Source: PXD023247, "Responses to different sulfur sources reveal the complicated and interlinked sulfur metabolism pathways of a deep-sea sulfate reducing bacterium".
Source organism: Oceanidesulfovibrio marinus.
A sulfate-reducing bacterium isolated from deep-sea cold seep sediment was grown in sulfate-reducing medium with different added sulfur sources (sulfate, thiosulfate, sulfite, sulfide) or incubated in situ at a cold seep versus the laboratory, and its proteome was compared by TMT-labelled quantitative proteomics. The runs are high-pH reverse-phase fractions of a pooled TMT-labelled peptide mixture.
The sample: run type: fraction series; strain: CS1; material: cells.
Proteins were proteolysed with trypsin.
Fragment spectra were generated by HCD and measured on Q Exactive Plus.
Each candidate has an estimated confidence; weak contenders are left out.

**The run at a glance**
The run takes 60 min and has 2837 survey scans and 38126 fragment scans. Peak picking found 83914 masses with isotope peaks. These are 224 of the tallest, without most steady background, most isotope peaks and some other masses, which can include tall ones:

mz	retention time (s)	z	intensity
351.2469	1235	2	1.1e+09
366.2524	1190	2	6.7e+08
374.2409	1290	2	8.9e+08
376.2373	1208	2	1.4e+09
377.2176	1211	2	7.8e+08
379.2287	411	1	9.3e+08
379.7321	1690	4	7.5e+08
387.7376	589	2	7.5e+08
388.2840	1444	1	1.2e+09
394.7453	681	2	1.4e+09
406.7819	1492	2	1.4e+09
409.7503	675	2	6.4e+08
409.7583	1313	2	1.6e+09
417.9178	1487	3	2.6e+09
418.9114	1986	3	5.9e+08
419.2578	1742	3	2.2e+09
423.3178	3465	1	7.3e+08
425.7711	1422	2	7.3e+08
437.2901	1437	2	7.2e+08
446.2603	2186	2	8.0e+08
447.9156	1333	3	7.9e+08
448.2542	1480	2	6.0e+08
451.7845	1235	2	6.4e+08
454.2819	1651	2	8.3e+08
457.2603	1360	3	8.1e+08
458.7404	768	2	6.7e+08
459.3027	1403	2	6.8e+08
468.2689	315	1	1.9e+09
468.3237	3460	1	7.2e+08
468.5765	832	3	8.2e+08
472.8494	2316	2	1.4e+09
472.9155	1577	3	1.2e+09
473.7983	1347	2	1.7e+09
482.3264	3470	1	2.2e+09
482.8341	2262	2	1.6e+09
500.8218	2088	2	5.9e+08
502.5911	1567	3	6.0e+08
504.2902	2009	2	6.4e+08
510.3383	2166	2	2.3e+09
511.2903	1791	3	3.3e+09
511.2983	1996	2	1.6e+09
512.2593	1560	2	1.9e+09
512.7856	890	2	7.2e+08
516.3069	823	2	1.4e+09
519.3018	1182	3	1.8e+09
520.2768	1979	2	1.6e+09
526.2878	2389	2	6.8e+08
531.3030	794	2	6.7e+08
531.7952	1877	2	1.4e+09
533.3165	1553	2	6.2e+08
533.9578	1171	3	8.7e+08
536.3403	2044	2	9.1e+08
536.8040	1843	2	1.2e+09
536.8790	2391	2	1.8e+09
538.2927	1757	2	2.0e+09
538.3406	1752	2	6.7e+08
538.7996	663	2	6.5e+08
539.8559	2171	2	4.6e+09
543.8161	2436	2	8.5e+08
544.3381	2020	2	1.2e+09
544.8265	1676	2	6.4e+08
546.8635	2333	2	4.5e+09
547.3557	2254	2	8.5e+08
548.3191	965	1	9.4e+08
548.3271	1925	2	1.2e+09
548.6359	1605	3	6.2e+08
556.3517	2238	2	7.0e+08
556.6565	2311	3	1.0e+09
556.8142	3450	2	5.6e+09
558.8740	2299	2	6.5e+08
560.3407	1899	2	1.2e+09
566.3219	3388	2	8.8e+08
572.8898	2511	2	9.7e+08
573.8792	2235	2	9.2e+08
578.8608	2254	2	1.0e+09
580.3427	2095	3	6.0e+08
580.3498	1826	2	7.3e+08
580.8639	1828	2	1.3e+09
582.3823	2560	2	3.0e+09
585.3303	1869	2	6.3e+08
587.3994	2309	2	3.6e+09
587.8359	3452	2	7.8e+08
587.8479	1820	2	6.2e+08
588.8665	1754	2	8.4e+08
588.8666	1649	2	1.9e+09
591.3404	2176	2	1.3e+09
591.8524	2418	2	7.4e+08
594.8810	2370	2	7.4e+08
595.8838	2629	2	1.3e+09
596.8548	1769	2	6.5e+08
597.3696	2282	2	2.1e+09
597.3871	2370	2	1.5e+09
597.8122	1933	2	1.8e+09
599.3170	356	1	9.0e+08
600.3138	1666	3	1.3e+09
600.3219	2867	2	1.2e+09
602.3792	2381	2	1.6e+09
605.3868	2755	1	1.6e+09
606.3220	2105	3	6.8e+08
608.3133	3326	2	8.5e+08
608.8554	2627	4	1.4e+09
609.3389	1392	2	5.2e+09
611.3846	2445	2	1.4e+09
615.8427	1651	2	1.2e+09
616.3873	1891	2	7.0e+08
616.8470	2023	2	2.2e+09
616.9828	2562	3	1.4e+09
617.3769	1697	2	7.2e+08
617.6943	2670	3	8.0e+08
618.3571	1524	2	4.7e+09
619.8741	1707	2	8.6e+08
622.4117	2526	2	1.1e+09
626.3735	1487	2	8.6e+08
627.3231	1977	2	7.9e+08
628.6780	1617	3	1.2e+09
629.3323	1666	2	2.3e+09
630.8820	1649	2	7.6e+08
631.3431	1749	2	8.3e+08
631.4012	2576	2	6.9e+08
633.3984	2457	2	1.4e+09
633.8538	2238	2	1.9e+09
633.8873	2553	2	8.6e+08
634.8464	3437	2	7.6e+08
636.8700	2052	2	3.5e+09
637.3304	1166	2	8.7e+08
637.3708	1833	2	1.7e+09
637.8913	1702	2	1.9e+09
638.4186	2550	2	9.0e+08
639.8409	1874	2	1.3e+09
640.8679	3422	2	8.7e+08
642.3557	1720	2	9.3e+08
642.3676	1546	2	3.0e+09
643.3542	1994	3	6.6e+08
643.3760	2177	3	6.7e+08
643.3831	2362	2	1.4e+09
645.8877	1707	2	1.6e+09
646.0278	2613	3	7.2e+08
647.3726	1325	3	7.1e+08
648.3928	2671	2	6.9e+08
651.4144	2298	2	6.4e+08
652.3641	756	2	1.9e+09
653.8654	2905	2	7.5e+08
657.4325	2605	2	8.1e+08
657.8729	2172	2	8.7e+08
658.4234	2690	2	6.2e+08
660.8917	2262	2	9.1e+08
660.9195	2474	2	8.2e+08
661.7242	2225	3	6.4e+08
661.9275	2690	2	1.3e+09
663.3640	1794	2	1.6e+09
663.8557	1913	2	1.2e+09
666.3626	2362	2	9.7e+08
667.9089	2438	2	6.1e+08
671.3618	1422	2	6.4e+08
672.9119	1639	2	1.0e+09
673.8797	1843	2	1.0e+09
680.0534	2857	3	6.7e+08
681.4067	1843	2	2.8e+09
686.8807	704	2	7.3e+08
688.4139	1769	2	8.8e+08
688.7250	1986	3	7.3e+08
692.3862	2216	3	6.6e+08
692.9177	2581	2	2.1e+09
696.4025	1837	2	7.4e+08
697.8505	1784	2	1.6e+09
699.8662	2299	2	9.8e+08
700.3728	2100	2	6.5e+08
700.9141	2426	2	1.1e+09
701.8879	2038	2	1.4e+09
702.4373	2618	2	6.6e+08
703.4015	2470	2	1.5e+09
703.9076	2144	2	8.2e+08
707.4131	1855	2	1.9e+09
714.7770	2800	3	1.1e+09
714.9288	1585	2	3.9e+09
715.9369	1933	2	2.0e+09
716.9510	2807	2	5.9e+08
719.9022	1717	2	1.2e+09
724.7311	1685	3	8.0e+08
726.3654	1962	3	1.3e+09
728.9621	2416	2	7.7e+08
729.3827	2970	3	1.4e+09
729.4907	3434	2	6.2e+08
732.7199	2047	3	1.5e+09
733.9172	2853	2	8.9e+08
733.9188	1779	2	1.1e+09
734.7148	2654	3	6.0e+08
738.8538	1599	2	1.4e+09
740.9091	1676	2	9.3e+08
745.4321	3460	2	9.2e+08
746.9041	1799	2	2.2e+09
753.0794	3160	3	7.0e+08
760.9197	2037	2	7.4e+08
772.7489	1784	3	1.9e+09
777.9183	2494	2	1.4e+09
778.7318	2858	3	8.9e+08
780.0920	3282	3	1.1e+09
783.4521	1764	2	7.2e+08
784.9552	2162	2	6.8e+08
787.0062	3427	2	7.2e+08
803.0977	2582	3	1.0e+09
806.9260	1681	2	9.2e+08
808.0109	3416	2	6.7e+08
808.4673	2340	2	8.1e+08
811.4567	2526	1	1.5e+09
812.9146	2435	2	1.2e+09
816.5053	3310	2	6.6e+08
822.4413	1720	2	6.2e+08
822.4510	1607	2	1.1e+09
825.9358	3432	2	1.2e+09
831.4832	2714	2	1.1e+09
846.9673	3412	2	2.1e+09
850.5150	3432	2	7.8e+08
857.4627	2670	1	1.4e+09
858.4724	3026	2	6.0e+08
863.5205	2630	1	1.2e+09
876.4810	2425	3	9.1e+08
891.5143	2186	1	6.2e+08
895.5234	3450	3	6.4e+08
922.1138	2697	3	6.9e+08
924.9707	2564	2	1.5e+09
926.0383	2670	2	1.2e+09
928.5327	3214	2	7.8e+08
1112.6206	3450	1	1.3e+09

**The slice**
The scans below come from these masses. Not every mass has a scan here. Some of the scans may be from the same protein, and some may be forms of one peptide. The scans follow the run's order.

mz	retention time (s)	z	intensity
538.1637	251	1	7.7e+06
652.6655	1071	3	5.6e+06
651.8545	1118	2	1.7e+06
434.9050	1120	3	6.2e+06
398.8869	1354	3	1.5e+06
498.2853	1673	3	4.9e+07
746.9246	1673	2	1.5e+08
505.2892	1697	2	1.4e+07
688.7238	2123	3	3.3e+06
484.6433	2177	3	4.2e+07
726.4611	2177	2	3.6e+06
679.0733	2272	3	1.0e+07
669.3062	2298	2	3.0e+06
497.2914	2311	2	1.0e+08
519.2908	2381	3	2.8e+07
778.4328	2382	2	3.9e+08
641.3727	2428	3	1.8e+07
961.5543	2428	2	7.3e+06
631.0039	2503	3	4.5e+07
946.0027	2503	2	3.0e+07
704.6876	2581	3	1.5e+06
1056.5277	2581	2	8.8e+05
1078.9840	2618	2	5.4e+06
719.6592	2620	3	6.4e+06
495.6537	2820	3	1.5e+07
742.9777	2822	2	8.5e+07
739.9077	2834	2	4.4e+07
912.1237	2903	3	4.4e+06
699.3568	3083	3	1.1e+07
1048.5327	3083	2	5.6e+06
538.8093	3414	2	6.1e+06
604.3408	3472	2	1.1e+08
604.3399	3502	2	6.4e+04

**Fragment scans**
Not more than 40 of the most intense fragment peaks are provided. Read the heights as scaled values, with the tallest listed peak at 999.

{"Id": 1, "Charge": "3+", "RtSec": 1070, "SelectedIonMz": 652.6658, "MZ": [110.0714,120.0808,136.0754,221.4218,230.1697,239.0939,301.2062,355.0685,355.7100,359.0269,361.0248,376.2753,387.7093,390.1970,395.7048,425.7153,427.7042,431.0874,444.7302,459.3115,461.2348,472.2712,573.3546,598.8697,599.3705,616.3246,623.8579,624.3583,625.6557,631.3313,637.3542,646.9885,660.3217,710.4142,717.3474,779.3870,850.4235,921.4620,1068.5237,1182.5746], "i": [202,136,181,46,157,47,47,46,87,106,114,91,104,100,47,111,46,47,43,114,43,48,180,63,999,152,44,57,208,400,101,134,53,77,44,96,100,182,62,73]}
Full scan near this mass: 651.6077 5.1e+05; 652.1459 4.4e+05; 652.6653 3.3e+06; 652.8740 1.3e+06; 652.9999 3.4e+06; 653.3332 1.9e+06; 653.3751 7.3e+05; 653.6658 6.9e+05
Hits:
- (+229.16)-ASGGNYAAFNHNM(+15.99)K(+229.16): 0.99
From: HD family phosphohydrolase (DQK91_03820, A0A6P1ZL16)
Peak labels:
  110.0714 imm. H
  120.0808 imm. F
  136.0754 imm. Y
  230.1697 cleaved tag
  301.2062 b1
  355.7100 y4-CH4SO++
  376.2753 y1
  387.7093 y4++
  444.7302 y5++
  459.3115 y2-CH4SO
  573.3546 y3-CH4SO
  616.3246 b5
  631.3313 precursor-CH4SO+++
  637.3542 y3
  646.9885 precursor-NH3+++
  660.3217 b11++
  710.4142 y4-CH4SO
  717.3474 b12++
  779.3870 b6
  850.4235 b7
  921.4620 b8
  1068.5237 b9
  1182.5746 b10

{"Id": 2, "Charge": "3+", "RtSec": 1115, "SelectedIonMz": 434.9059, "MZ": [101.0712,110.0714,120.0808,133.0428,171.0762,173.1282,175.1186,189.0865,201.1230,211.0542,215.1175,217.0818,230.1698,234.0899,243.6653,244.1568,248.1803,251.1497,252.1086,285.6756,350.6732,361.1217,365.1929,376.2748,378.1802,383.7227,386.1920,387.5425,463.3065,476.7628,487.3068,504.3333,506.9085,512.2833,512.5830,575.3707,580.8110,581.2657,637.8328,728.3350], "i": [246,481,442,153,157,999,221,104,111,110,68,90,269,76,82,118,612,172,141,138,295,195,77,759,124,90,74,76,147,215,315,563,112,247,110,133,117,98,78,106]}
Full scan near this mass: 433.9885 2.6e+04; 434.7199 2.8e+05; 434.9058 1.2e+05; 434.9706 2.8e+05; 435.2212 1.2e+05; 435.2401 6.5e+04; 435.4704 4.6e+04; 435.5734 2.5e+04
Hits:
- TDLHNFAQK(+229.16): 0.99
From: Argininosuccinate synthase (argG, A0A6P1ZFM9)
Peak labels:
  101.0712 imm. Q
  110.0714 imm. H
  120.0808 imm. F
  189.0865 a2
  217.0818 b2
  230.1698 cleaved tag
  244.1568 y2-NH3++
  365.1929 internal-LHN
  376.2748 y1
  487.3068 y2-NH3
  504.3333 y2
  575.3707 y3
  581.2657 b5
  728.3350 b6

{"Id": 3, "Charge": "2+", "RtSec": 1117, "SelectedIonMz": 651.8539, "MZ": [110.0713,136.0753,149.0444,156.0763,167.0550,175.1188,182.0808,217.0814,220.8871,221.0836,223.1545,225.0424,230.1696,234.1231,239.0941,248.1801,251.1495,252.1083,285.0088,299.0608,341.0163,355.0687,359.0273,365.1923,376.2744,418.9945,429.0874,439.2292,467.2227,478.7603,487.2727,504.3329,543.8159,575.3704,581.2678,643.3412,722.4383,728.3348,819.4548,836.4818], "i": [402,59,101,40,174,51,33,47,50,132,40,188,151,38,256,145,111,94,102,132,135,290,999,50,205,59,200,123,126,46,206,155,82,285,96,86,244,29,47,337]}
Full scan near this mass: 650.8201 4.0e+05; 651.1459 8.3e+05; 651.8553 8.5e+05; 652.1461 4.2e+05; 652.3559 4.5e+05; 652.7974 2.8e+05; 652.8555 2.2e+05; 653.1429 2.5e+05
Same neutral mass as scan 2, in a different charge state and at about the same time. The peaks in common include that scan's b2, b5, b6, y1, y2 and y3.
Hits:
- TDLHNFAQK(+229.16): 0.99
From: Argininosuccinate synthase (argG, A0A6P1ZFM9)
Peak labels:
  110.0713 imm. H
  217.0814 b2
  230.1696 cleaved tag
  365.1923 internal-LHN
  376.2744 y1
  439.2292 a4
  467.2227 b4
  478.7603 y6-NH3++
  487.2727 y6++
  504.3329 y2
  543.8159 y7++
  575.3704 y3
  581.2678 b5
  643.3412 precursor-NH3++
  722.4383 y4
  728.3348 b6
  819.4548 y5-NH3
  836.4818 y5

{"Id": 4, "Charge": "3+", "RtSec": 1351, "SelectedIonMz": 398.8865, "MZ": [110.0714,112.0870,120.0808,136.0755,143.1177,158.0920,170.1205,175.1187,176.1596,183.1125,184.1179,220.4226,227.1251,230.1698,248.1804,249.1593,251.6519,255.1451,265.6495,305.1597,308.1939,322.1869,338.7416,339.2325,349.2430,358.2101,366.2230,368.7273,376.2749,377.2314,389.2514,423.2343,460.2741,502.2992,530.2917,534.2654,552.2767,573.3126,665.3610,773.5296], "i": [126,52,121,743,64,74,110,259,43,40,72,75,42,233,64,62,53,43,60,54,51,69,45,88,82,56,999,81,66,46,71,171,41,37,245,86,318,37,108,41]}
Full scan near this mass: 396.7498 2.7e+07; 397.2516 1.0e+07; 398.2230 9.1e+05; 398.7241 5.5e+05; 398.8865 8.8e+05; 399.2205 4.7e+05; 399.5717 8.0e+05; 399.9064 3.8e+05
Hits:
- (+229.16)-HYLETFR: 0.99
From: Uncharacterized protein (DQK91_21755, A0A6P1ZDK0)
Peak labels:
  110.0714 imm. H
  112.0870 imm. R-NH3
  120.0808 imm. F
  136.0755 imm. Y
  158.0920 y1-NH3
  175.1187 y1
  184.1179 b1++
  230.1698 cleaved tag
  265.6495 b2++
  305.1597 y2-NH3
  322.1869 y2
  339.2325 a1
  423.2343 y3
  502.2992 a2
  530.2917 b2
  534.2654 y4-H2O
  552.2767 y4
  665.3610 y5

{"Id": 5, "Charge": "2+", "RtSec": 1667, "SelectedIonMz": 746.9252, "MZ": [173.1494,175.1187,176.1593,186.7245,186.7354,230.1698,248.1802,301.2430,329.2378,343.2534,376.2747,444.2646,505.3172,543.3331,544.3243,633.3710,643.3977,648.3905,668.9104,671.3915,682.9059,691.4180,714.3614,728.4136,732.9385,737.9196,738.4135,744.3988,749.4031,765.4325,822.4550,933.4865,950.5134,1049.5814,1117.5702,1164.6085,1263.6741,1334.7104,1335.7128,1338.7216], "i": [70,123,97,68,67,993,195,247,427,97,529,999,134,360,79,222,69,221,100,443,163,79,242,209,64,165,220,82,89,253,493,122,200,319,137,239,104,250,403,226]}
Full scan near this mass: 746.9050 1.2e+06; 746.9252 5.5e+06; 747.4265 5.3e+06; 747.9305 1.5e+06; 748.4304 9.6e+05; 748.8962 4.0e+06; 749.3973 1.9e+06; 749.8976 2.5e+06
Hits:
- (+229.16)-VDVQGPYEK(+229.16): 0.99
From: Uncharacterized protein (DQK91_21755, A0A6P1ZDK0)
Peak labels:
  230.1698 cleaved tag
  301.2430 a1
  329.2378 b1
  376.2747 y1
  444.2646 b2
  505.3172 y2
  543.3331 b3
  643.3977 a4
  671.3915 b4
  728.4136 b5
  737.9196 precursor-H2O++
  738.4135 precursor-NH3++
  765.4325 y4
  822.4550 y5
  933.4865 y6-NH3
  950.5134 y6
  1049.5814 y7
  1117.5702 b8
  1164.6085 y8

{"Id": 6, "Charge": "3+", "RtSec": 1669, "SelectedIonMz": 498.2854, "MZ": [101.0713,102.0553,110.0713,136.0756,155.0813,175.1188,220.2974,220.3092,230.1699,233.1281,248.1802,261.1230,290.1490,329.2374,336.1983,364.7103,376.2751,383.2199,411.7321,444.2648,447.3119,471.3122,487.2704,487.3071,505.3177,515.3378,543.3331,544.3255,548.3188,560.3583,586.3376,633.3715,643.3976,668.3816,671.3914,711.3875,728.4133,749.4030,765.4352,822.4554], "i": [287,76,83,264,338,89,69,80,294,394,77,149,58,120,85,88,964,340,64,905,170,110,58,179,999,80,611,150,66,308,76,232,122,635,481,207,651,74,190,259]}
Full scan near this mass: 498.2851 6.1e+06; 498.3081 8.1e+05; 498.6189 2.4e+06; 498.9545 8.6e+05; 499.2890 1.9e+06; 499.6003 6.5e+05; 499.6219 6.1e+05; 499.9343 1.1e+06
Same neutral mass as scan 5, at another charge and at about the same time. The peaks in common include scan 5's b2, b3, b4, b5, y1, y2, y4 and y5.
Hits:
- (+229.16)-VDVQGPYEK(+229.16): 0.99
From: Uncharacterized protein (DQK91_21755, A0A6P1ZDK0)
Peak labels:
  101.0713 imm. Q
  102.0553 imm. E
  136.0756 imm. Y
  155.0813 internal-GP
  230.1699 cleaved tag
  233.1281 internal-PY-CO
  261.1230 internal-PY
  329.2374 b1
  376.2751 y1
  383.2199 y4++
  411.7321 y5++
  444.2648 b2
  487.3071 y2-H2O
  505.3177 y2
  515.3378 a3
  543.3331 b3
  643.3976 a4
  668.3816 y3
  671.3914 b4
  711.3875 b5-NH3
  728.4133 b5
  765.4352 y4
  822.4554 y5

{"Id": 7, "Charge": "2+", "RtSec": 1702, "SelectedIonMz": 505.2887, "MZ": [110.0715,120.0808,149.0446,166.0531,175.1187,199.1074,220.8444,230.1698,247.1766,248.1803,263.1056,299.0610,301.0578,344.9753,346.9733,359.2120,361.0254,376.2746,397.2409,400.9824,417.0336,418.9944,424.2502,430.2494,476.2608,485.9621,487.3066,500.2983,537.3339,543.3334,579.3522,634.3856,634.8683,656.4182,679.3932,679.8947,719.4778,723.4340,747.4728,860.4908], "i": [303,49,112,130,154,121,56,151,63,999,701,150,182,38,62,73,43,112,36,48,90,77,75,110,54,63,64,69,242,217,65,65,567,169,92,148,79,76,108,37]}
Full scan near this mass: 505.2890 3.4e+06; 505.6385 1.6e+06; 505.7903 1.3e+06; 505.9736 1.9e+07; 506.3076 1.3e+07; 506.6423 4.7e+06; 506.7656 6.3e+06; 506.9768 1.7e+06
Hits:
- (+229.16)-HGIPIPM(+15.99): 0.99
From: Argininosuccinate synthase (argG, A0A6P1ZFM9)
Peak labels:
  110.0715 imm. H
  166.0531 y1
  199.1074 y2-CH4SO
  230.1698 cleaved tag
  263.1056 y2
  424.2502 b2
  537.3339 b3
  579.3522 y6-CH4SO
  634.3856 b4
  719.4778 a5
  747.4728 b5

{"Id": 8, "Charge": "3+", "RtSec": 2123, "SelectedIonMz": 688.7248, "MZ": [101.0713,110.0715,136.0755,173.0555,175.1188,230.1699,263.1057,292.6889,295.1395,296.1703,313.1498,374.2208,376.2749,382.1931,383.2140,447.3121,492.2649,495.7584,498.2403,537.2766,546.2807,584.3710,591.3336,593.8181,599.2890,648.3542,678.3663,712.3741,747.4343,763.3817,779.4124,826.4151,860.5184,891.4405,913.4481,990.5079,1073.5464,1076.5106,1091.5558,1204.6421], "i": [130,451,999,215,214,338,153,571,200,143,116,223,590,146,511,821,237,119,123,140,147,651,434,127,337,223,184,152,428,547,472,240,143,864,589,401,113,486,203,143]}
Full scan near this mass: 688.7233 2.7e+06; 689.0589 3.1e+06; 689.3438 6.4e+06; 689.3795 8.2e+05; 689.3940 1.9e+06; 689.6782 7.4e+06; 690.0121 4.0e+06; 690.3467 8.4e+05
Hits:
- (+229.16)-GVYETPGGTLLYHAK(+229.16): 0.99
From: Argininosuccinate synthase (argG, A0A6P1ZFM9)
Peak labels:
  110.0715 imm. H
  136.0755 imm. Y
  230.1699 cleaved tag
  292.6889 y3++
  313.1498 internal-TPGG
  374.2208 y4++
  376.2749 y1
  447.3121 y2
  584.3710 y3
  678.3663 b4
  747.4343 y4
  779.4124 b5
  860.5184 y5
  990.5079 b8
  1073.5464 b9-H2O
  1091.5558 b9
  1204.6421 b10
Looks chimeric with: (+229.16)-DFVGDQVYSNLTDHAR (3+), giving y1 175.1188, y3 383.2140, b2 492.2649, y4 498.2403, b3 591.3336, y5 599.2890, b4 648.3542, y6 712.3741, b5 763.3817, y7 826.4151, b6 891.4405, y8 913.4481, y9 1076.5106

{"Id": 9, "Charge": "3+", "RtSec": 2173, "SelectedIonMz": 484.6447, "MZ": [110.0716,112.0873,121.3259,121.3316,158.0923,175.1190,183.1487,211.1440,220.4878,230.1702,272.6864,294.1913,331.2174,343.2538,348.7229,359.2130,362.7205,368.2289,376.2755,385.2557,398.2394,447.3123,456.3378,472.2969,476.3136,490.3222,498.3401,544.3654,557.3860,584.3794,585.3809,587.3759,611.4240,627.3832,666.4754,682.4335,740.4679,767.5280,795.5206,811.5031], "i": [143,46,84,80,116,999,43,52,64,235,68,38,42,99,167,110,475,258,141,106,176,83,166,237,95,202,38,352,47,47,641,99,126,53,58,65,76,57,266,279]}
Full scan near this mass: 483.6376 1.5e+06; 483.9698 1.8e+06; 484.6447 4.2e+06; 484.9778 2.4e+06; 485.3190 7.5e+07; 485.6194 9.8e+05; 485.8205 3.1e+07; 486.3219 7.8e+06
Hits:
- (+229.16)-IFPHALPAK(+229.16): 0.99
From: HD family phosphohydrolase (DQK91_03820, A0A6P1ZL16)
Peak labels:
  110.0716 imm. H
  230.1702 cleaved tag
  272.6864 y3++
  343.2538 b1
  362.7205 b4++
  376.2755 y1
  398.2394 b5++
  447.3123 y2
  490.3222 b2
  544.3654 y3
  587.3759 b3

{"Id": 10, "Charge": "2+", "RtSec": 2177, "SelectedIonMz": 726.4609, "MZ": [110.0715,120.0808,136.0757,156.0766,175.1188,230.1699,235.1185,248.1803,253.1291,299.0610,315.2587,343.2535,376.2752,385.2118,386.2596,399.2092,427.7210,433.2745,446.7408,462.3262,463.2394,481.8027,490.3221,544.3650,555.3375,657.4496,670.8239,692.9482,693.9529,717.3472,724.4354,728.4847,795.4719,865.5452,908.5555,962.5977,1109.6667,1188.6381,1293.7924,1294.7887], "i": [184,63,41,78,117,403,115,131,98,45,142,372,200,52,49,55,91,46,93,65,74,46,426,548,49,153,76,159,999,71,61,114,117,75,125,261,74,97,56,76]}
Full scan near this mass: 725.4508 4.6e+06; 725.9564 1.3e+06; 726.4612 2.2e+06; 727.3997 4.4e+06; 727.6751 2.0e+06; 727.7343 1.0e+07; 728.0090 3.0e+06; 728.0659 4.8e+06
The same neutral mass as scan 9, at another charge and at about the same time. Recurring here: that scan's b1, b2, y1 and y3.
Hits:
- (+229.16)-IFPHALPAK(+229.16): 0.99
From: HD family phosphohydrolase (DQK91_03820, A0A6P1ZL16)
Peak labels:
  110.0715 imm. H
  120.0808 imm. F
  230.1699 cleaved tag
  235.1185 internal-PH
  315.2587 a1
  343.2535 b1
  376.2752 y1
  433.2745 y6++
  462.3262 a2
  481.8027 y7++
  490.3221 b2
  544.3650 y3
  555.3375 y8++
  657.4496 y4
  724.4354 b4
  728.4847 y5
  795.4719 b5
  865.5452 y6
  908.5555 b6
  962.5977 y7
  1109.6667 y8

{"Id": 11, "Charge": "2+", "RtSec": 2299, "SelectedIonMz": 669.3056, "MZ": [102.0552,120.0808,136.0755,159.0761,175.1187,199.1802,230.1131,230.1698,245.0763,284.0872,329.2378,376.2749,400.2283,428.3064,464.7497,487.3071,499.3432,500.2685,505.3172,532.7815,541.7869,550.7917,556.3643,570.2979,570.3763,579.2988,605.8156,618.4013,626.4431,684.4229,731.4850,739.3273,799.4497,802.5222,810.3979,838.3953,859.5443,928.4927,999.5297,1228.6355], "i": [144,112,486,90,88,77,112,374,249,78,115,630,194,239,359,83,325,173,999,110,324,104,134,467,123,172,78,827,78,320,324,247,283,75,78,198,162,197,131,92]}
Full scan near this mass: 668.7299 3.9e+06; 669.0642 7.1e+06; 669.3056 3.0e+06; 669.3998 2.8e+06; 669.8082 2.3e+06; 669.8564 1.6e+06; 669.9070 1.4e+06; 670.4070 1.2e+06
Hits:
- (+229.16)-YADC(+57.02)VYNGF: 0.40
- other: 0.60
From: Argininosuccinate synthase (argG, A0A6P1ZFM9), if the peptide is right
Peak labels:
  120.0808 imm. F
  136.0755 imm. Y
  230.1698 cleaved tag
  579.2988 b3
  739.3273 b4
  810.3979 a5
  838.3953 b5

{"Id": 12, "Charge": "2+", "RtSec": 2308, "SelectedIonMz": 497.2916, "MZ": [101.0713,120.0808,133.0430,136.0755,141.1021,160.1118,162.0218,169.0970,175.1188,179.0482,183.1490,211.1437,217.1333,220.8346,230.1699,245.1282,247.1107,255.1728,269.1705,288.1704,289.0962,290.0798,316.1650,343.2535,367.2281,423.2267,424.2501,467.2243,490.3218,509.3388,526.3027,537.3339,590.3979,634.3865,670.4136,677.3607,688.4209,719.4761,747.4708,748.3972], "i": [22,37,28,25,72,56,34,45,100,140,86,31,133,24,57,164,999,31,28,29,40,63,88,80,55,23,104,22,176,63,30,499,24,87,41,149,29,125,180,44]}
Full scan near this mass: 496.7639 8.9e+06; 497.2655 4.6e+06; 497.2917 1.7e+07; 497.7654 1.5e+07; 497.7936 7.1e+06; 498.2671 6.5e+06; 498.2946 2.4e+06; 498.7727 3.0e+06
Relative to scan 7, the neutral mass is about 15.99 Da lighter. Recurring here: that scan's b2, b3, b4 and b5. Shifted by that mass: scan 7's y2 to 247.1107.
Hits:
- (+229.16)-HGIPIPM: 0.90
From: Argininosuccinate synthase (argG, A0A6P1ZFM9)
Peak labels:
  183.1490 internal-IP-CO
  211.1437 internal-IP
  230.1699 cleaved tag
  247.1107 y2
  367.2281 b1
  424.2501 b2
  509.3388 a3
  537.3339 b3
  634.3865 b4
  719.4761 a5
  747.4708 b5

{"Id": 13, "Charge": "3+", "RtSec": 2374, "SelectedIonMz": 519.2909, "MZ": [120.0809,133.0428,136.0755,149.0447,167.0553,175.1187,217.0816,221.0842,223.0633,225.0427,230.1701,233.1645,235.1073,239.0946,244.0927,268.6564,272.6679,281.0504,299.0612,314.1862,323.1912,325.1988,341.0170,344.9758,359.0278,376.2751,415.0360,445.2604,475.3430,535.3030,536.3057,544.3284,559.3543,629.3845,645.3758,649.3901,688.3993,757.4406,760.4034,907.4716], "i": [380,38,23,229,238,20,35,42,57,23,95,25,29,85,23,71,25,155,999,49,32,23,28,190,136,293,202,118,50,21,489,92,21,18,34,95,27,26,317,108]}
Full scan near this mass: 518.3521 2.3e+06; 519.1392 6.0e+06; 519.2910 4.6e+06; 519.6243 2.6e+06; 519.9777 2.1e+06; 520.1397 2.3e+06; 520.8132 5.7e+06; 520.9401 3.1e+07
Hits:
- (+229.16)-SQVTDFLC(+57.02)K(+229.16): 0.99
From: Uncharacterized protein (DQK91_21755, A0A6P1ZDK0)
Peak labels:
  120.0809 imm. F
  133.0428 imm. C(cam)
  217.0816 internal-TD
  230.1701 cleaved tag
  268.6564 y2++
  325.1988 y3++
  376.2751 y1
  445.2604 b2
  536.3057 y2
  544.3284 b3
  645.3758 b4
  649.3901 y3
  760.4034 b5
  907.4716 b6

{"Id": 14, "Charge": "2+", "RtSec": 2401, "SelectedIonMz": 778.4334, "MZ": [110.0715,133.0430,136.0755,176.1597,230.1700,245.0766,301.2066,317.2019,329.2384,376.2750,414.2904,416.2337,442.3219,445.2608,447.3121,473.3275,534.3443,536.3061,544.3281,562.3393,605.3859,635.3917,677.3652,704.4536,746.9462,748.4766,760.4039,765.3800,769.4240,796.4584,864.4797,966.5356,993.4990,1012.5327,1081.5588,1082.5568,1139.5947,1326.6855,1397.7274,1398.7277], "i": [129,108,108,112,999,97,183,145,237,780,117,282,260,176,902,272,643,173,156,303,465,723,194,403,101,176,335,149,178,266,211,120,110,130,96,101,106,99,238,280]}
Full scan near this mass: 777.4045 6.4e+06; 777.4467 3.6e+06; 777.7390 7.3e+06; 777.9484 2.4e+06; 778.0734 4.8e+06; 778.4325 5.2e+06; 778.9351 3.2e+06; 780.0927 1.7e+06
Same neutral mass as scan 13, at another charge and at about the same time. Recurring here: scan 13's b2, b3, b5, y1 and y2.
Hits:
- (+229.16)-SQVTDFLC(+57.02)K(+229.16): 0.99
From: Uncharacterized protein (DQK91_21755, A0A6P1ZDK0)
Peak labels:
  133.0430 imm. C(cam)
  230.1700 cleaved tag
  317.2019 b1
  376.2750 y1
  445.2608 b2
  536.3061 y2
  544.3281 b3
  760.4039 b5
  769.4240 precursor-H2O++
  796.4584 y4
  1012.5327 y6

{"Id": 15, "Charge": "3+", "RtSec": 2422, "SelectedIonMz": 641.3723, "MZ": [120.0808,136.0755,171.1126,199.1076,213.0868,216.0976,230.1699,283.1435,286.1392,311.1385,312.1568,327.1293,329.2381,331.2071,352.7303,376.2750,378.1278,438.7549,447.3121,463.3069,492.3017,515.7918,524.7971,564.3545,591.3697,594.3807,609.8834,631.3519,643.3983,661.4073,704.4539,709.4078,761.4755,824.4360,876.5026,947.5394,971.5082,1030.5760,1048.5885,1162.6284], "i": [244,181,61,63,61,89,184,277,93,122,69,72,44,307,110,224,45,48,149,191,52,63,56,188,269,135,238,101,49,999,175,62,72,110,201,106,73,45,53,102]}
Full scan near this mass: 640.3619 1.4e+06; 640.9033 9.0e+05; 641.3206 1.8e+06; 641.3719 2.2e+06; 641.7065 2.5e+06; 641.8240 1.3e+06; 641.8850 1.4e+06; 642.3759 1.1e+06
Hits:
- (+229.16)-VYVLGDATNVPTSK(+229.16): 0.99
From: NAD(P)/FAD-dependent oxidoreductase (DQK91_13315, A0A6P1ZG25)
Peak labels:
  136.0755 imm. Y
  171.1126 internal-LG
  199.1076 internal-PT
  216.0976 internal-TN
  230.1699 cleaved tag
  286.1392 internal-LGD
  329.2381 b1
  331.2071 y4++
  376.2750 y1
  463.3069 y2
  492.3017 b2
  564.3545 y3
  591.3697 b3
  643.3983 y4-H2O
  661.4073 y4
  704.4539 b4
  761.4755 b5
  876.5026 b6
  947.5394 b7
  1030.5760 b8-H2O
  1048.5885 b8
  1162.6284 b9

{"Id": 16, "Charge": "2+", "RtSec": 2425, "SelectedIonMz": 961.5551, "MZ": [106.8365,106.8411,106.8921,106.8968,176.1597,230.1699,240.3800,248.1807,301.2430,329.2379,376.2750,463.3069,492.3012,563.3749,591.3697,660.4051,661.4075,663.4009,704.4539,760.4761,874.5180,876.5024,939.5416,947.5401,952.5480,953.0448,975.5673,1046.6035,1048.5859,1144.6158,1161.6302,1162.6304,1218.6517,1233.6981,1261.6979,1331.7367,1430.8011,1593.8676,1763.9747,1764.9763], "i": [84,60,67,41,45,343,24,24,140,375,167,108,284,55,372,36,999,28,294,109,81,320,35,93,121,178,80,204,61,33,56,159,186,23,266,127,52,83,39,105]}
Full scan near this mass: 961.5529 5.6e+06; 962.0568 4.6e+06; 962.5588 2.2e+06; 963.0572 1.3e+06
The same neutral mass as scan 15, at another charge and at about the same time. Recurring here: that scan's b4, b6, b7, b8, b9, y1, y2 and y4.
Hits:
- (+229.16)-VYVLGDATNVPTSK(+229.16): 0.99
From: NAD(P)/FAD-dependent oxidoreductase (DQK91_13315, A0A6P1ZG25)
Peak labels:
  230.1699 cleaved tag
  301.2430 a1
  329.2379 b1
  376.2750 y1
  463.3069 y2
  492.3012 b2
  563.3749 a3
  591.3697 b3
  661.4075 y4
  704.4539 b4
  760.4761 y5
  874.5180 y6
  876.5024 b6
  947.5401 b7
  952.5480 precursor-H2O++
  953.0448 precursor-NH3++
  975.5673 y7
  1046.6035 y8
  1048.5859 b8
  1144.6158 b9-H2O
  1161.6302 y9
  1162.6304 b9
  1218.6517 y10
  1233.6981 a10
  1261.6979 b10
  1331.7367 y11
  1430.8011 y12
  1593.8676 y13

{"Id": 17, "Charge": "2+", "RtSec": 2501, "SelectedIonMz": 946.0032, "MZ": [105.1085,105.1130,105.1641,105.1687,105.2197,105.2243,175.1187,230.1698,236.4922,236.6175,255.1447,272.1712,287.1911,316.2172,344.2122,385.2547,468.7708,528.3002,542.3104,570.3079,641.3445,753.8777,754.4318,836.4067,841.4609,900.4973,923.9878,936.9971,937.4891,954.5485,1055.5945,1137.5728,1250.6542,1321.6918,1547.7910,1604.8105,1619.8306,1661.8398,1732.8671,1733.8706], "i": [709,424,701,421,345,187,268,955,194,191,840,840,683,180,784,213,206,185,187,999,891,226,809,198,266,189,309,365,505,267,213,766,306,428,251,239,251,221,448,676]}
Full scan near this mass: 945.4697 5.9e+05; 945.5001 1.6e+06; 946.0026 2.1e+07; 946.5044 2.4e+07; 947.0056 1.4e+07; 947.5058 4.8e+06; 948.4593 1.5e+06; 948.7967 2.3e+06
Hits:
- (+229.16)-GGPEAISLTC(+57.02)QYLPR: 0.99
From: HD family phosphohydrolase (DQK91_03820, A0A6P1ZL16)
Peak labels:
  175.1187 y1
  230.1698 cleaved tag
  255.1447 y2-NH3
  272.1712 y2
  287.1911 b1
  316.2172 a2
  344.2122 b2
  385.2547 y3
  542.3104 a4
  570.3079 b4
  641.3445 b5
  754.4318 b6
  836.4067 y6
  841.4609 b7
  936.9971 precursor-H2O++
  937.4891 precursor-NH3++
  954.5485 b8
  1055.5945 b9
  1137.5728 y9
  1250.6542 y10
  1321.6918 y11
  1547.7910 y13
  1604.8105 y14
  1619.8306 b13

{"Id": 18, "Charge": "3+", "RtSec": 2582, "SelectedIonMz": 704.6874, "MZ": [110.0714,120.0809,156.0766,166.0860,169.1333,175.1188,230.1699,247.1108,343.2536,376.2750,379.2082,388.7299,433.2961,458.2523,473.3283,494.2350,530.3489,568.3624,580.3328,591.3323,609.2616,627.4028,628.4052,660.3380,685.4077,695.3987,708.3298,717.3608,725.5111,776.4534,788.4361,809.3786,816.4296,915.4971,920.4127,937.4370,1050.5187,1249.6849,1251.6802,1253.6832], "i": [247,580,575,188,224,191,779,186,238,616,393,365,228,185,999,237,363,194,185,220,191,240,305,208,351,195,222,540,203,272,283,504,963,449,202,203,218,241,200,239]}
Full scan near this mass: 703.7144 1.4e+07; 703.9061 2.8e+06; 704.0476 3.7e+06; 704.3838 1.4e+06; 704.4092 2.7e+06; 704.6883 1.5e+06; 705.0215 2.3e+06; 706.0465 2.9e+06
Hits:
- (+229.16)-SVEDGVVM(+15.99)LQTVDDFGR: 0.99
From: Uncharacterized protein (DQK91_21755, A0A6P1ZDK0)
Peak labels:
  120.0809 imm. F
  175.1188 y1
  230.1699 cleaved tag
  379.2082 y3
  494.2350 y4
  609.2616 y5
  660.3380 b4
  708.3298 y6
  717.3608 b5
  788.4361 a6
  809.3786 y7
  816.4296 b6
  915.4971 b7
  920.4127 y8-NH3
  937.4370 y8
  1050.5187 y9

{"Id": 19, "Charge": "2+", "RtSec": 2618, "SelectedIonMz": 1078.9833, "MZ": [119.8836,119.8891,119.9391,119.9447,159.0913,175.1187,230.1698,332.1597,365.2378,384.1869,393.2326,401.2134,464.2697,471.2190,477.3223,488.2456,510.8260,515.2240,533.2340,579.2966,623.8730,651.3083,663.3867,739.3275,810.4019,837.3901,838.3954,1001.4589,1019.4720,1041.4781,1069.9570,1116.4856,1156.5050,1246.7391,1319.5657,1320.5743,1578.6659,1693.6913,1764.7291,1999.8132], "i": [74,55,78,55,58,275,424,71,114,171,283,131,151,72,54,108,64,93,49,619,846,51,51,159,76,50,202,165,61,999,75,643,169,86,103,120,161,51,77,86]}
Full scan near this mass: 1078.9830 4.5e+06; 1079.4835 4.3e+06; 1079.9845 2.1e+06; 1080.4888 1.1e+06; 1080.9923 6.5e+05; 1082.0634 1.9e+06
Hits:
- (+229.16)-YADC(+57.02)VYN(+0.98)GFWYSPER: 0.99
From: Argininosuccinate synthase (argG, A0A6P1ZFM9)
Peak labels:
  159.0913 imm. W
  175.1187 y1
  230.1698 cleaved tag
  365.2378 a1
  384.1869 y3-NH3
  393.2326 b1
  401.2134 y3
  464.2697 b2
  471.2190 y4-NH3
  488.2456 y4
  579.2966 b3
  651.3083 y5
  739.3275 b4
  810.4019 a5
  837.3901 y6
  838.3954 b5
  1001.4589 b6
  1041.4781 y8
  1116.4856 b7
  1156.5050 y9
  1319.5657 y10
  1320.5743 b9
  1578.6659 y12
  1693.6913 y13
  1764.7291 y14

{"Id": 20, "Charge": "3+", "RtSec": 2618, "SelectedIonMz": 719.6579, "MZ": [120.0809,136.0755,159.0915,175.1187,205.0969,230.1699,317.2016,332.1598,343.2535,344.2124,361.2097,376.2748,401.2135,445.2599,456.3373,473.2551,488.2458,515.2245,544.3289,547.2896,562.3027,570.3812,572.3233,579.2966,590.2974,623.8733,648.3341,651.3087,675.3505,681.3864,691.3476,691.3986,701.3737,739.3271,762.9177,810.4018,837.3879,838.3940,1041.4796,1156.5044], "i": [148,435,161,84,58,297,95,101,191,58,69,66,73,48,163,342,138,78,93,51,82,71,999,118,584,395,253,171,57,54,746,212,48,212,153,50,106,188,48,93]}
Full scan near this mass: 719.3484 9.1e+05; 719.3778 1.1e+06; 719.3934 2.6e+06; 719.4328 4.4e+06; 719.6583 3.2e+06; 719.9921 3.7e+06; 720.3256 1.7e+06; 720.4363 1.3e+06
The same neutral mass as scan 19, in a different charge state and at about the same time. Recurring here: that scan's b5, y1, y3, y4, y5, y6, y8 and y9.
Hits:
- (+229.16)-YADC(+57.02)VYN(+0.98)GFWYSPER: 0.99
From: Argininosuccinate synthase (argG, A0A6P1ZFM9)
Peak labels:
  120.0809 imm. F
  136.0755 imm. Y
  159.0915 imm. W
  175.1187 y1
  230.1699 cleaved tag
  401.2135 y3
  488.2458 y4
  579.2966 b3
  651.3087 y5
  739.3271 b4
  810.4018 a5
  837.3879 y6
  838.3940 b5
  1041.4796 y8
  1156.5044 y9

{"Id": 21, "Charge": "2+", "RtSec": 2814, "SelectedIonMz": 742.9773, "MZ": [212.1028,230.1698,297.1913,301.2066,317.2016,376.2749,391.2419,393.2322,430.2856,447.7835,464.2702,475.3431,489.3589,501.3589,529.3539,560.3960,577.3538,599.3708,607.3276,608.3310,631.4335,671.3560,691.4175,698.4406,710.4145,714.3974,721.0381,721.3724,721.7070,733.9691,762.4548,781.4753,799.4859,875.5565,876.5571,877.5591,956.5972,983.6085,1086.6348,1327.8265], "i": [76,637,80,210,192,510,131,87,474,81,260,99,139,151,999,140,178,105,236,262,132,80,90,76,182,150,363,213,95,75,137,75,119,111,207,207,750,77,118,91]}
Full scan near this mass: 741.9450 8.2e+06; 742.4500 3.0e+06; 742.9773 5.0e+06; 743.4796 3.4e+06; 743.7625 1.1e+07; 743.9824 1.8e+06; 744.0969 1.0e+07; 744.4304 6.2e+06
Hits:
- (+229.16)-SLVPEVAALK(+229.16): 0.99
From: HD family phosphohydrolase (DQK91_03820, A0A6P1ZL16)
Peak labels:
  230.1698 cleaved tag
  317.2016 b1
  376.2749 y1
  430.2856 b2
  489.3589 y2
  501.3589 a3
  529.3539 b3
  560.3960 y3
  631.4335 y4
  733.9691 precursor-H2O++
  956.5972 y7

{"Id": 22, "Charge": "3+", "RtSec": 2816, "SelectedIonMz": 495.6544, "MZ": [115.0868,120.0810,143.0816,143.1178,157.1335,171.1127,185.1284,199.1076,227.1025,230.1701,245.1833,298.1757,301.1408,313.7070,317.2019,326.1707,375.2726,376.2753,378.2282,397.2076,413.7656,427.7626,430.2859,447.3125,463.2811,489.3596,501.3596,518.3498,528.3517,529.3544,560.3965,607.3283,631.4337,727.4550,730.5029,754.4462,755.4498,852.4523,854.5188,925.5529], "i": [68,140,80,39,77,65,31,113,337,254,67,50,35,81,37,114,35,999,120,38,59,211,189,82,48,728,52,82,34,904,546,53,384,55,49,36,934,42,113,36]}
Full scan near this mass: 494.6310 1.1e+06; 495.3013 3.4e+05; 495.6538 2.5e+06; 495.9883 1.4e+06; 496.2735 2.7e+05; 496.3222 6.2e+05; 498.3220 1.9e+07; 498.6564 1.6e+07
The same neutral mass as scan 21, at another charge and at about the same time. The peaks in common include that scan's b1, b2, b3, y1, y2, y3 and y4.
Hits:
- (+229.16)-SLVPEVAALK(+229.16): 0.99
From: HD family phosphohydrolase (DQK91_03820, A0A6P1ZL16)
Peak labels:
  115.0868 internal-AA-CO
  143.0816 internal-AA
  143.1178 internal-VA-CO
  157.1335 internal-AL-CO
  171.1127 internal-VA
  185.1284 internal-AL
  199.1076 internal-PE-CO
  227.1025 internal-PE
  230.1701 cleaved tag
  245.1833 y2++
  317.2019 b1
  326.1707 internal-VPE
  376.2753 y1
  397.2076 internal-PEVA
  430.2859 b2
  489.3596 y2
  501.3596 a3
  529.3544 b3
  560.3965 y3
  631.4337 y4
  727.4550 a5
  730.5029 y5
  755.4498 b5
  854.5188 b6
  925.5529 b7

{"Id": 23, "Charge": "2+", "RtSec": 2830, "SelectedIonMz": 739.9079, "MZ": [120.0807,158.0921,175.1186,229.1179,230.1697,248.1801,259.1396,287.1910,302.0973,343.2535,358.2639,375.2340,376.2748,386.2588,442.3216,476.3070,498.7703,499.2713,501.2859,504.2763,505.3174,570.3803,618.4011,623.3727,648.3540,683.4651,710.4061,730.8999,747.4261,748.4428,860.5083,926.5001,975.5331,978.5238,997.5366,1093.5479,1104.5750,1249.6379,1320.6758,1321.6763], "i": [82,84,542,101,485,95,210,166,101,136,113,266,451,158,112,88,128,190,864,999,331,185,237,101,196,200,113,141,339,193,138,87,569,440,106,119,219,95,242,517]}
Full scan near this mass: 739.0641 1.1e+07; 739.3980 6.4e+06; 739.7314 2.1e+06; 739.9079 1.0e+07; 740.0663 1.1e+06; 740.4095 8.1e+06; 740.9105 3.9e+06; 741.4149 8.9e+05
Hits:
- (+229.16)-GVDFVLDEVTR: 0.99
From: NAD(P)/FAD-dependent oxidoreductase (DQK91_13315, A0A6P1ZG25)
Peak labels:
  120.0807 imm. F
  158.0921 y1-NH3
  175.1186 y1
  229.1179 internal-LD
  230.1697 cleaved tag
  259.1396 y2-NH3
  287.1910 b1
  358.2639 a2
  375.2340 y3
  386.2588 b2
  501.2859 b3
  504.2763 y4
  648.3540 b4
  730.8999 precursor-H2O++
  747.4261 b5
  860.5083 b6
  975.5331 b7
  978.5238 y8
  1093.5479 y9
  1104.5750 b8

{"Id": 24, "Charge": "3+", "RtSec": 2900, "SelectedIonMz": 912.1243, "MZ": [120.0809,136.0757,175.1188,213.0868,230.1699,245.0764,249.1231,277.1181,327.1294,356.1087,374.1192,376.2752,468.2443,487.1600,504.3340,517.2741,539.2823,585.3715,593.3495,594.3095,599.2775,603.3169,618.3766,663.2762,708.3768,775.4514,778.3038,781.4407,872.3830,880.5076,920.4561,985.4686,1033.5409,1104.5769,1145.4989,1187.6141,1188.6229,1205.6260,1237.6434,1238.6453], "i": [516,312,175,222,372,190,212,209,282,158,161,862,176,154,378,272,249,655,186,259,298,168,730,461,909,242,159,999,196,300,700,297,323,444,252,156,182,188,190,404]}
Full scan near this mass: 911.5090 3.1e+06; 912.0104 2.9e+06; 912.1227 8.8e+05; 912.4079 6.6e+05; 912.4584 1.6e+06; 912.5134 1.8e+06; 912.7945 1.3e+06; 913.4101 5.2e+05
Hits:
- (+229.16)-SLYDPDLATFEEDEVYNQK(+229.16): 0.99
From: Argininosuccinate synthase (argG, A0A6P1ZFM9)
Peak labels:
  120.0809 imm. F
  136.0757 imm. Y
  213.0868 internal-DP
  230.1699 cleaved tag
  245.0764 internal-ED
  249.1231 internal-TF
  277.1181 internal-FE
  356.1087 internal-EED-H2O
  374.1192 internal-EED
  376.2752 y1
  504.3340 y2
  593.3495 b3
  618.3766 y3
  708.3768 b4
  781.4407 y4
  880.5076 y5
  920.4561 b6
  1033.5409 b7
  1104.5769 b8
  1187.6141 b9-H2O
  1188.6229 b9-H2O M+1
  1205.6260 b9

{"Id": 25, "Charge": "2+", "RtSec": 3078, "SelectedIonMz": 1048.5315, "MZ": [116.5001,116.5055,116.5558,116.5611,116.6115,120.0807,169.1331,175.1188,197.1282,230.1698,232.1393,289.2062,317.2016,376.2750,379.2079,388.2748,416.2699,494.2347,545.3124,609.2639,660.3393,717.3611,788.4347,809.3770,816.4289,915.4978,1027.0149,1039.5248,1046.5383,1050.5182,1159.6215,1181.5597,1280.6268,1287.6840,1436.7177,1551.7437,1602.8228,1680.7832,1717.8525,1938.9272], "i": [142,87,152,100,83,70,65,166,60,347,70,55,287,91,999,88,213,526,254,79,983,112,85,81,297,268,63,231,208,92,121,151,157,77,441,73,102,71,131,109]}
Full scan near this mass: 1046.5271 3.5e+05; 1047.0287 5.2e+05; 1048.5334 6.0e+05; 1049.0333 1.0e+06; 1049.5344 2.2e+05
Against scan 18, the neutral mass is about 15.99 Da lighter. The peaks in common include that scan's b6, b7, y1, y3, y4, y5, y7 and y9.
Hits:
- (+229.16)-SVEDGVVMLQTVDDFGR: 0.99
From: Uncharacterized protein (DQK91_21755, A0A6P1ZDK0)
Peak labels:
  120.0807 imm. F
  175.1188 y1
  230.1698 cleaved tag
  232.1393 y2
  289.2062 a1
  317.2016 b1
  379.2079 y3
  388.2748 a2
  416.2699 b2
  494.2347 y4
  545.3124 b3
  609.2639 y5
  660.3393 b4
  717.3611 b5
  788.4347 a6
  809.3770 y7
  816.4289 b6
  915.4978 b7
  1039.5248 precursor-H2O++
  1046.5383 b8
  1050.5182 y9
  1159.6215 b9
  1181.5597 y10
  1280.6268 y11
  1287.6840 b10
  1436.7177 y13
  1551.7437 y14
  1602.8228 b13
  1680.7832 y15
  1717.8525 b14

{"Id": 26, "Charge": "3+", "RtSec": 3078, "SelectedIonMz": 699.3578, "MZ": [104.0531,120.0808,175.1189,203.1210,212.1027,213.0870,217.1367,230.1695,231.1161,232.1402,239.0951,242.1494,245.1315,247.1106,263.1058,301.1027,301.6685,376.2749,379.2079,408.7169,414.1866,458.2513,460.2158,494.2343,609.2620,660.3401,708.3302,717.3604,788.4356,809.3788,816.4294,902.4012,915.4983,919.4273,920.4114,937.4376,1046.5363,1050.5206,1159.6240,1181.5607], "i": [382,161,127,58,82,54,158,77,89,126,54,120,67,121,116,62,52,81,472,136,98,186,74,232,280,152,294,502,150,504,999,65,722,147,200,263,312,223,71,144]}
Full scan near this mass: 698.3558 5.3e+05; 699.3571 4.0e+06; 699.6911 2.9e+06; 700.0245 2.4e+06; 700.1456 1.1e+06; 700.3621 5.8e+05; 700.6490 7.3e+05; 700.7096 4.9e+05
The same neutral mass as scan 25, in a different charge state and at about the same time. The peaks in common include that scan's y1, y2, y3, y4, y5, y7, y9 and y10.
Hits:
- (+229.16)-SVEDGVVMLQTVDDFGR: 0.99
From: Uncharacterized protein (DQK91_21755, A0A6P1ZDK0)
Peak labels:
  104.0531 imm. M
  120.0808 imm. F
  175.1189 y1
  203.1210 internal-VM-CO
  217.1367 internal-ML-CO
  230.1695 cleaved tag
  231.1161 internal-VM
  232.1402 y2
  242.1494 internal-LQ
  245.1315 internal-ML
  379.2079 y3
  460.2158 y8-H2O++
  494.2343 y4
  609.2620 y5
  660.3401 b4
  708.3302 y6
  717.3604 b5
  788.4356 a6
  809.3788 y7
  816.4294 b6
  915.4983 b7
  919.4273 y8-H2O
  920.4114 y8-NH3
  937.4376 y8
  1046.5363 b8
  1050.5206 y9
  1159.6240 b9
  1181.5607 y10

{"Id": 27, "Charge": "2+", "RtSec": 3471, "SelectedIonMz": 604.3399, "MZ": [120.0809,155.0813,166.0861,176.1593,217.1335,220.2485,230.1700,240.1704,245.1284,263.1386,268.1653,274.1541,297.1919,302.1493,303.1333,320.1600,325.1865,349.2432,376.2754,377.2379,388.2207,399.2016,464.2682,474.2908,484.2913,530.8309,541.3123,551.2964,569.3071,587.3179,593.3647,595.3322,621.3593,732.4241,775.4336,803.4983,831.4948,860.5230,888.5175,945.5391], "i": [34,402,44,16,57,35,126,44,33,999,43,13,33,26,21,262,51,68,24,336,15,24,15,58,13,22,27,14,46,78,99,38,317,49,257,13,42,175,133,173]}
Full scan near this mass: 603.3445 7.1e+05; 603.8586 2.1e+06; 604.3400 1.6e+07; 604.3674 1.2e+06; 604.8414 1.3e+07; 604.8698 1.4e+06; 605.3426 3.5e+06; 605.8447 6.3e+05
Hits:
- (+229.16)-FPFPGLGPF: 0.99
From: NAD(P)/FAD-dependent oxidoreductase (DQK91_13315, A0A6P1ZG25)
Peak labels:
  120.0809 imm. F
  155.0813 internal-PG
  166.0861 y1
  230.1700 cleaved tag
  245.1284 y2-H2O
  263.1386 y2
  268.1653 internal-PGL
  302.1493 y3-H2O
  320.1600 y3
  325.1865 internal-PGLG
  349.2432 a1
  377.2379 b1
  399.2016 internal-PFPG
  474.2908 b2
  569.3071 internal-PFPGLG
  587.3179 y6
  593.3647 a3
  595.3322 precursor-H2O++
  621.3593 b3
  775.4336 b5
  860.5230 a6
  888.5175 b6
  945.5391 b7

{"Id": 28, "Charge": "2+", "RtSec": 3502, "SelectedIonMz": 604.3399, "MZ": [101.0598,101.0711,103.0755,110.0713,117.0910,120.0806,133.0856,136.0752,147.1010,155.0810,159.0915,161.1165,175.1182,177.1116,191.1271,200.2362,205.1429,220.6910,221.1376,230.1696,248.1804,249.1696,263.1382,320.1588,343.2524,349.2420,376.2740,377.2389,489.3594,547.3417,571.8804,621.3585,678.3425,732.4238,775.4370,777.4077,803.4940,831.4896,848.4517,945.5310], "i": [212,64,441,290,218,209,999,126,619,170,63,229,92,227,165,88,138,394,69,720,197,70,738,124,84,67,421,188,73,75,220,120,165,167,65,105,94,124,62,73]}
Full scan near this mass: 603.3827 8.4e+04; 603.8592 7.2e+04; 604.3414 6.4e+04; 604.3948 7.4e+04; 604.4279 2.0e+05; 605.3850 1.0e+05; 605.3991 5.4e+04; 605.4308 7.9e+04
The same precursor as scan 27. Shared peaks include scan 27's b1, b3, b5, b7, y2 and y3.
Hits:
- (+229.16)-FPFPGLGPF: 0.99
From: NAD(P)/FAD-dependent oxidoreductase (DQK91_13315, A0A6P1ZG25)
Peak labels:
  120.0806 imm. F
  230.1696 cleaved tag
  263.1382 y2
  320.1588 y3
  349.2420 a1
  377.2389 b1
  621.3585 b3
  775.4370 b5
  945.5310 b7

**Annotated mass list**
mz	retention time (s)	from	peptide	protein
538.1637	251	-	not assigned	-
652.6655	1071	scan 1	(+229.16)-ASGGNYAAFNHNM(+15.99)K(+229.16)	HD family phosphohydrolase (A0A6P1ZL16)
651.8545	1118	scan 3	TDLHNFAQK(+229.16)	argG
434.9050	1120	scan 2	TDLHNFAQK(+229.16)	argG
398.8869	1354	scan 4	(+229.16)-HYLETFR	Uncharacterized protein (A0A6P1ZDK0)
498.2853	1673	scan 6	(+229.16)-VDVQGPYEK(+229.16)	Uncharacterized protein (A0A6P1ZDK0)
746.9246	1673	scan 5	(+229.16)-VDVQGPYEK(+229.16)	Uncharacterized protein (A0A6P1ZDK0)
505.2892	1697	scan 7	(+229.16)-HGIPIPM(+15.99)	argG
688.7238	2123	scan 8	(+229.16)-GVYETPGGTLLYHAK(+229.16)	argG
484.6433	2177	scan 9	(+229.16)-IFPHALPAK(+229.16)	HD family phosphohydrolase (A0A6P1ZL16)
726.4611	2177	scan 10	(+229.16)-IFPHALPAK(+229.16)	HD family phosphohydrolase (A0A6P1ZL16)
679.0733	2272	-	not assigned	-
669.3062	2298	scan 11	(+229.16)-YADC(+57.02)VYNGF (only a guess)	argG, if the peptide is right
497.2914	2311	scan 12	(+229.16)-HGIPIPM	argG
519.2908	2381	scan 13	(+229.16)-SQVTDFLC(+57.02)K(+229.16)	Uncharacterized protein (A0A6P1ZDK0)
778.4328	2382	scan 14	(+229.16)-SQVTDFLC(+57.02)K(+229.16)	Uncharacterized protein (A0A6P1ZDK0)
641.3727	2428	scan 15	(+229.16)-VYVLGDATNVPTSK(+229.16)	NAD(P)/FAD-dependent oxidoreductase (A0A6P1ZG25)
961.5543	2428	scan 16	(+229.16)-VYVLGDATNVPTSK(+229.16)	NAD(P)/FAD-dependent oxidoreductase (A0A6P1ZG25)
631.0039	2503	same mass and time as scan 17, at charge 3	(+229.16)-GGPEAISLTC(+57.02)QYLPR	HD family phosphohydrolase (A0A6P1ZL16)
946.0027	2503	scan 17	(+229.16)-GGPEAISLTC(+57.02)QYLPR	HD family phosphohydrolase (A0A6P1ZL16)
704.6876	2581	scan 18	(+229.16)-SVEDGVVM(+15.99)LQTVDDFGR	Uncharacterized protein (A0A6P1ZDK0)
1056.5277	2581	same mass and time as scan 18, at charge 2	(+229.16)-SVEDGVVM(+15.99)LQTVDDFGR	Uncharacterized protein (A0A6P1ZDK0)
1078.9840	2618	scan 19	(+229.16)-YADC(+57.02)VYN(+0.98)GFWYSPER	argG
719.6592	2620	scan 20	(+229.16)-YADC(+57.02)VYN(+0.98)GFWYSPER	argG
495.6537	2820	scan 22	(+229.16)-SLVPEVAALK(+229.16)	HD family phosphohydrolase (A0A6P1ZL16)
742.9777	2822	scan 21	(+229.16)-SLVPEVAALK(+229.16)	HD family phosphohydrolase (A0A6P1ZL16)
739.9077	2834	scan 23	(+229.16)-GVDFVLDEVTR	NAD(P)/FAD-dependent oxidoreductase (A0A6P1ZG25)
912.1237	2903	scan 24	(+229.16)-SLYDPDLATFEEDEVYNQK(+229.16)	argG
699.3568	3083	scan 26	(+229.16)-SVEDGVVMLQTVDDFGR	Uncharacterized protein (A0A6P1ZDK0)
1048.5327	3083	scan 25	(+229.16)-SVEDGVVMLQTVDDFGR	Uncharacterized protein (A0A6P1ZDK0)
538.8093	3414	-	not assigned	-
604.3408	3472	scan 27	(+229.16)-FPFPGLGPF	NAD(P)/FAD-dependent oxidoreductase (A0A6P1ZG25)
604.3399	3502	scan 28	(+229.16)-FPFPGLGPF	NAD(P)/FAD-dependent oxidoreductase (A0A6P1ZG25)

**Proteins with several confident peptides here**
- Scans 1, 9, 10, 17, 21 and 22: 4 peptides of HD family phosphohydrolase (DQK91_03820, A0A6P1ZL16). These scans cover residues 58-66, 110-124, 222-231 and 359-372 of its 439 residues.
- Scans 2, 3, 7, 8, 12, 19, 20 and 24: 5 peptides of Argininosuccinate synthase (argG, A0A6P1ZFM9). These scans cover residues 155-170, 272-286, 309-323 and 360-378 of its 400 residues. Scan 11 may belong here too.
- Scans 4, 5, 6, 13, 14, 18, 25 and 26: 4 peptides of Uncharacterized protein (DQK91_21755, A0A6P1ZDK0). These scans cover residues 67-75, 83-89, 135-151 and 173-181 of its 189 residues.
- Scans 15, 16, 23, 27 and 28: 3 peptides of NAD(P)/FAD-dependent oxidoreductase (DQK91_13315, A0A6P1ZG25). These scans cover residues 70-80, 283-296 and 356-364 of its 414 residues.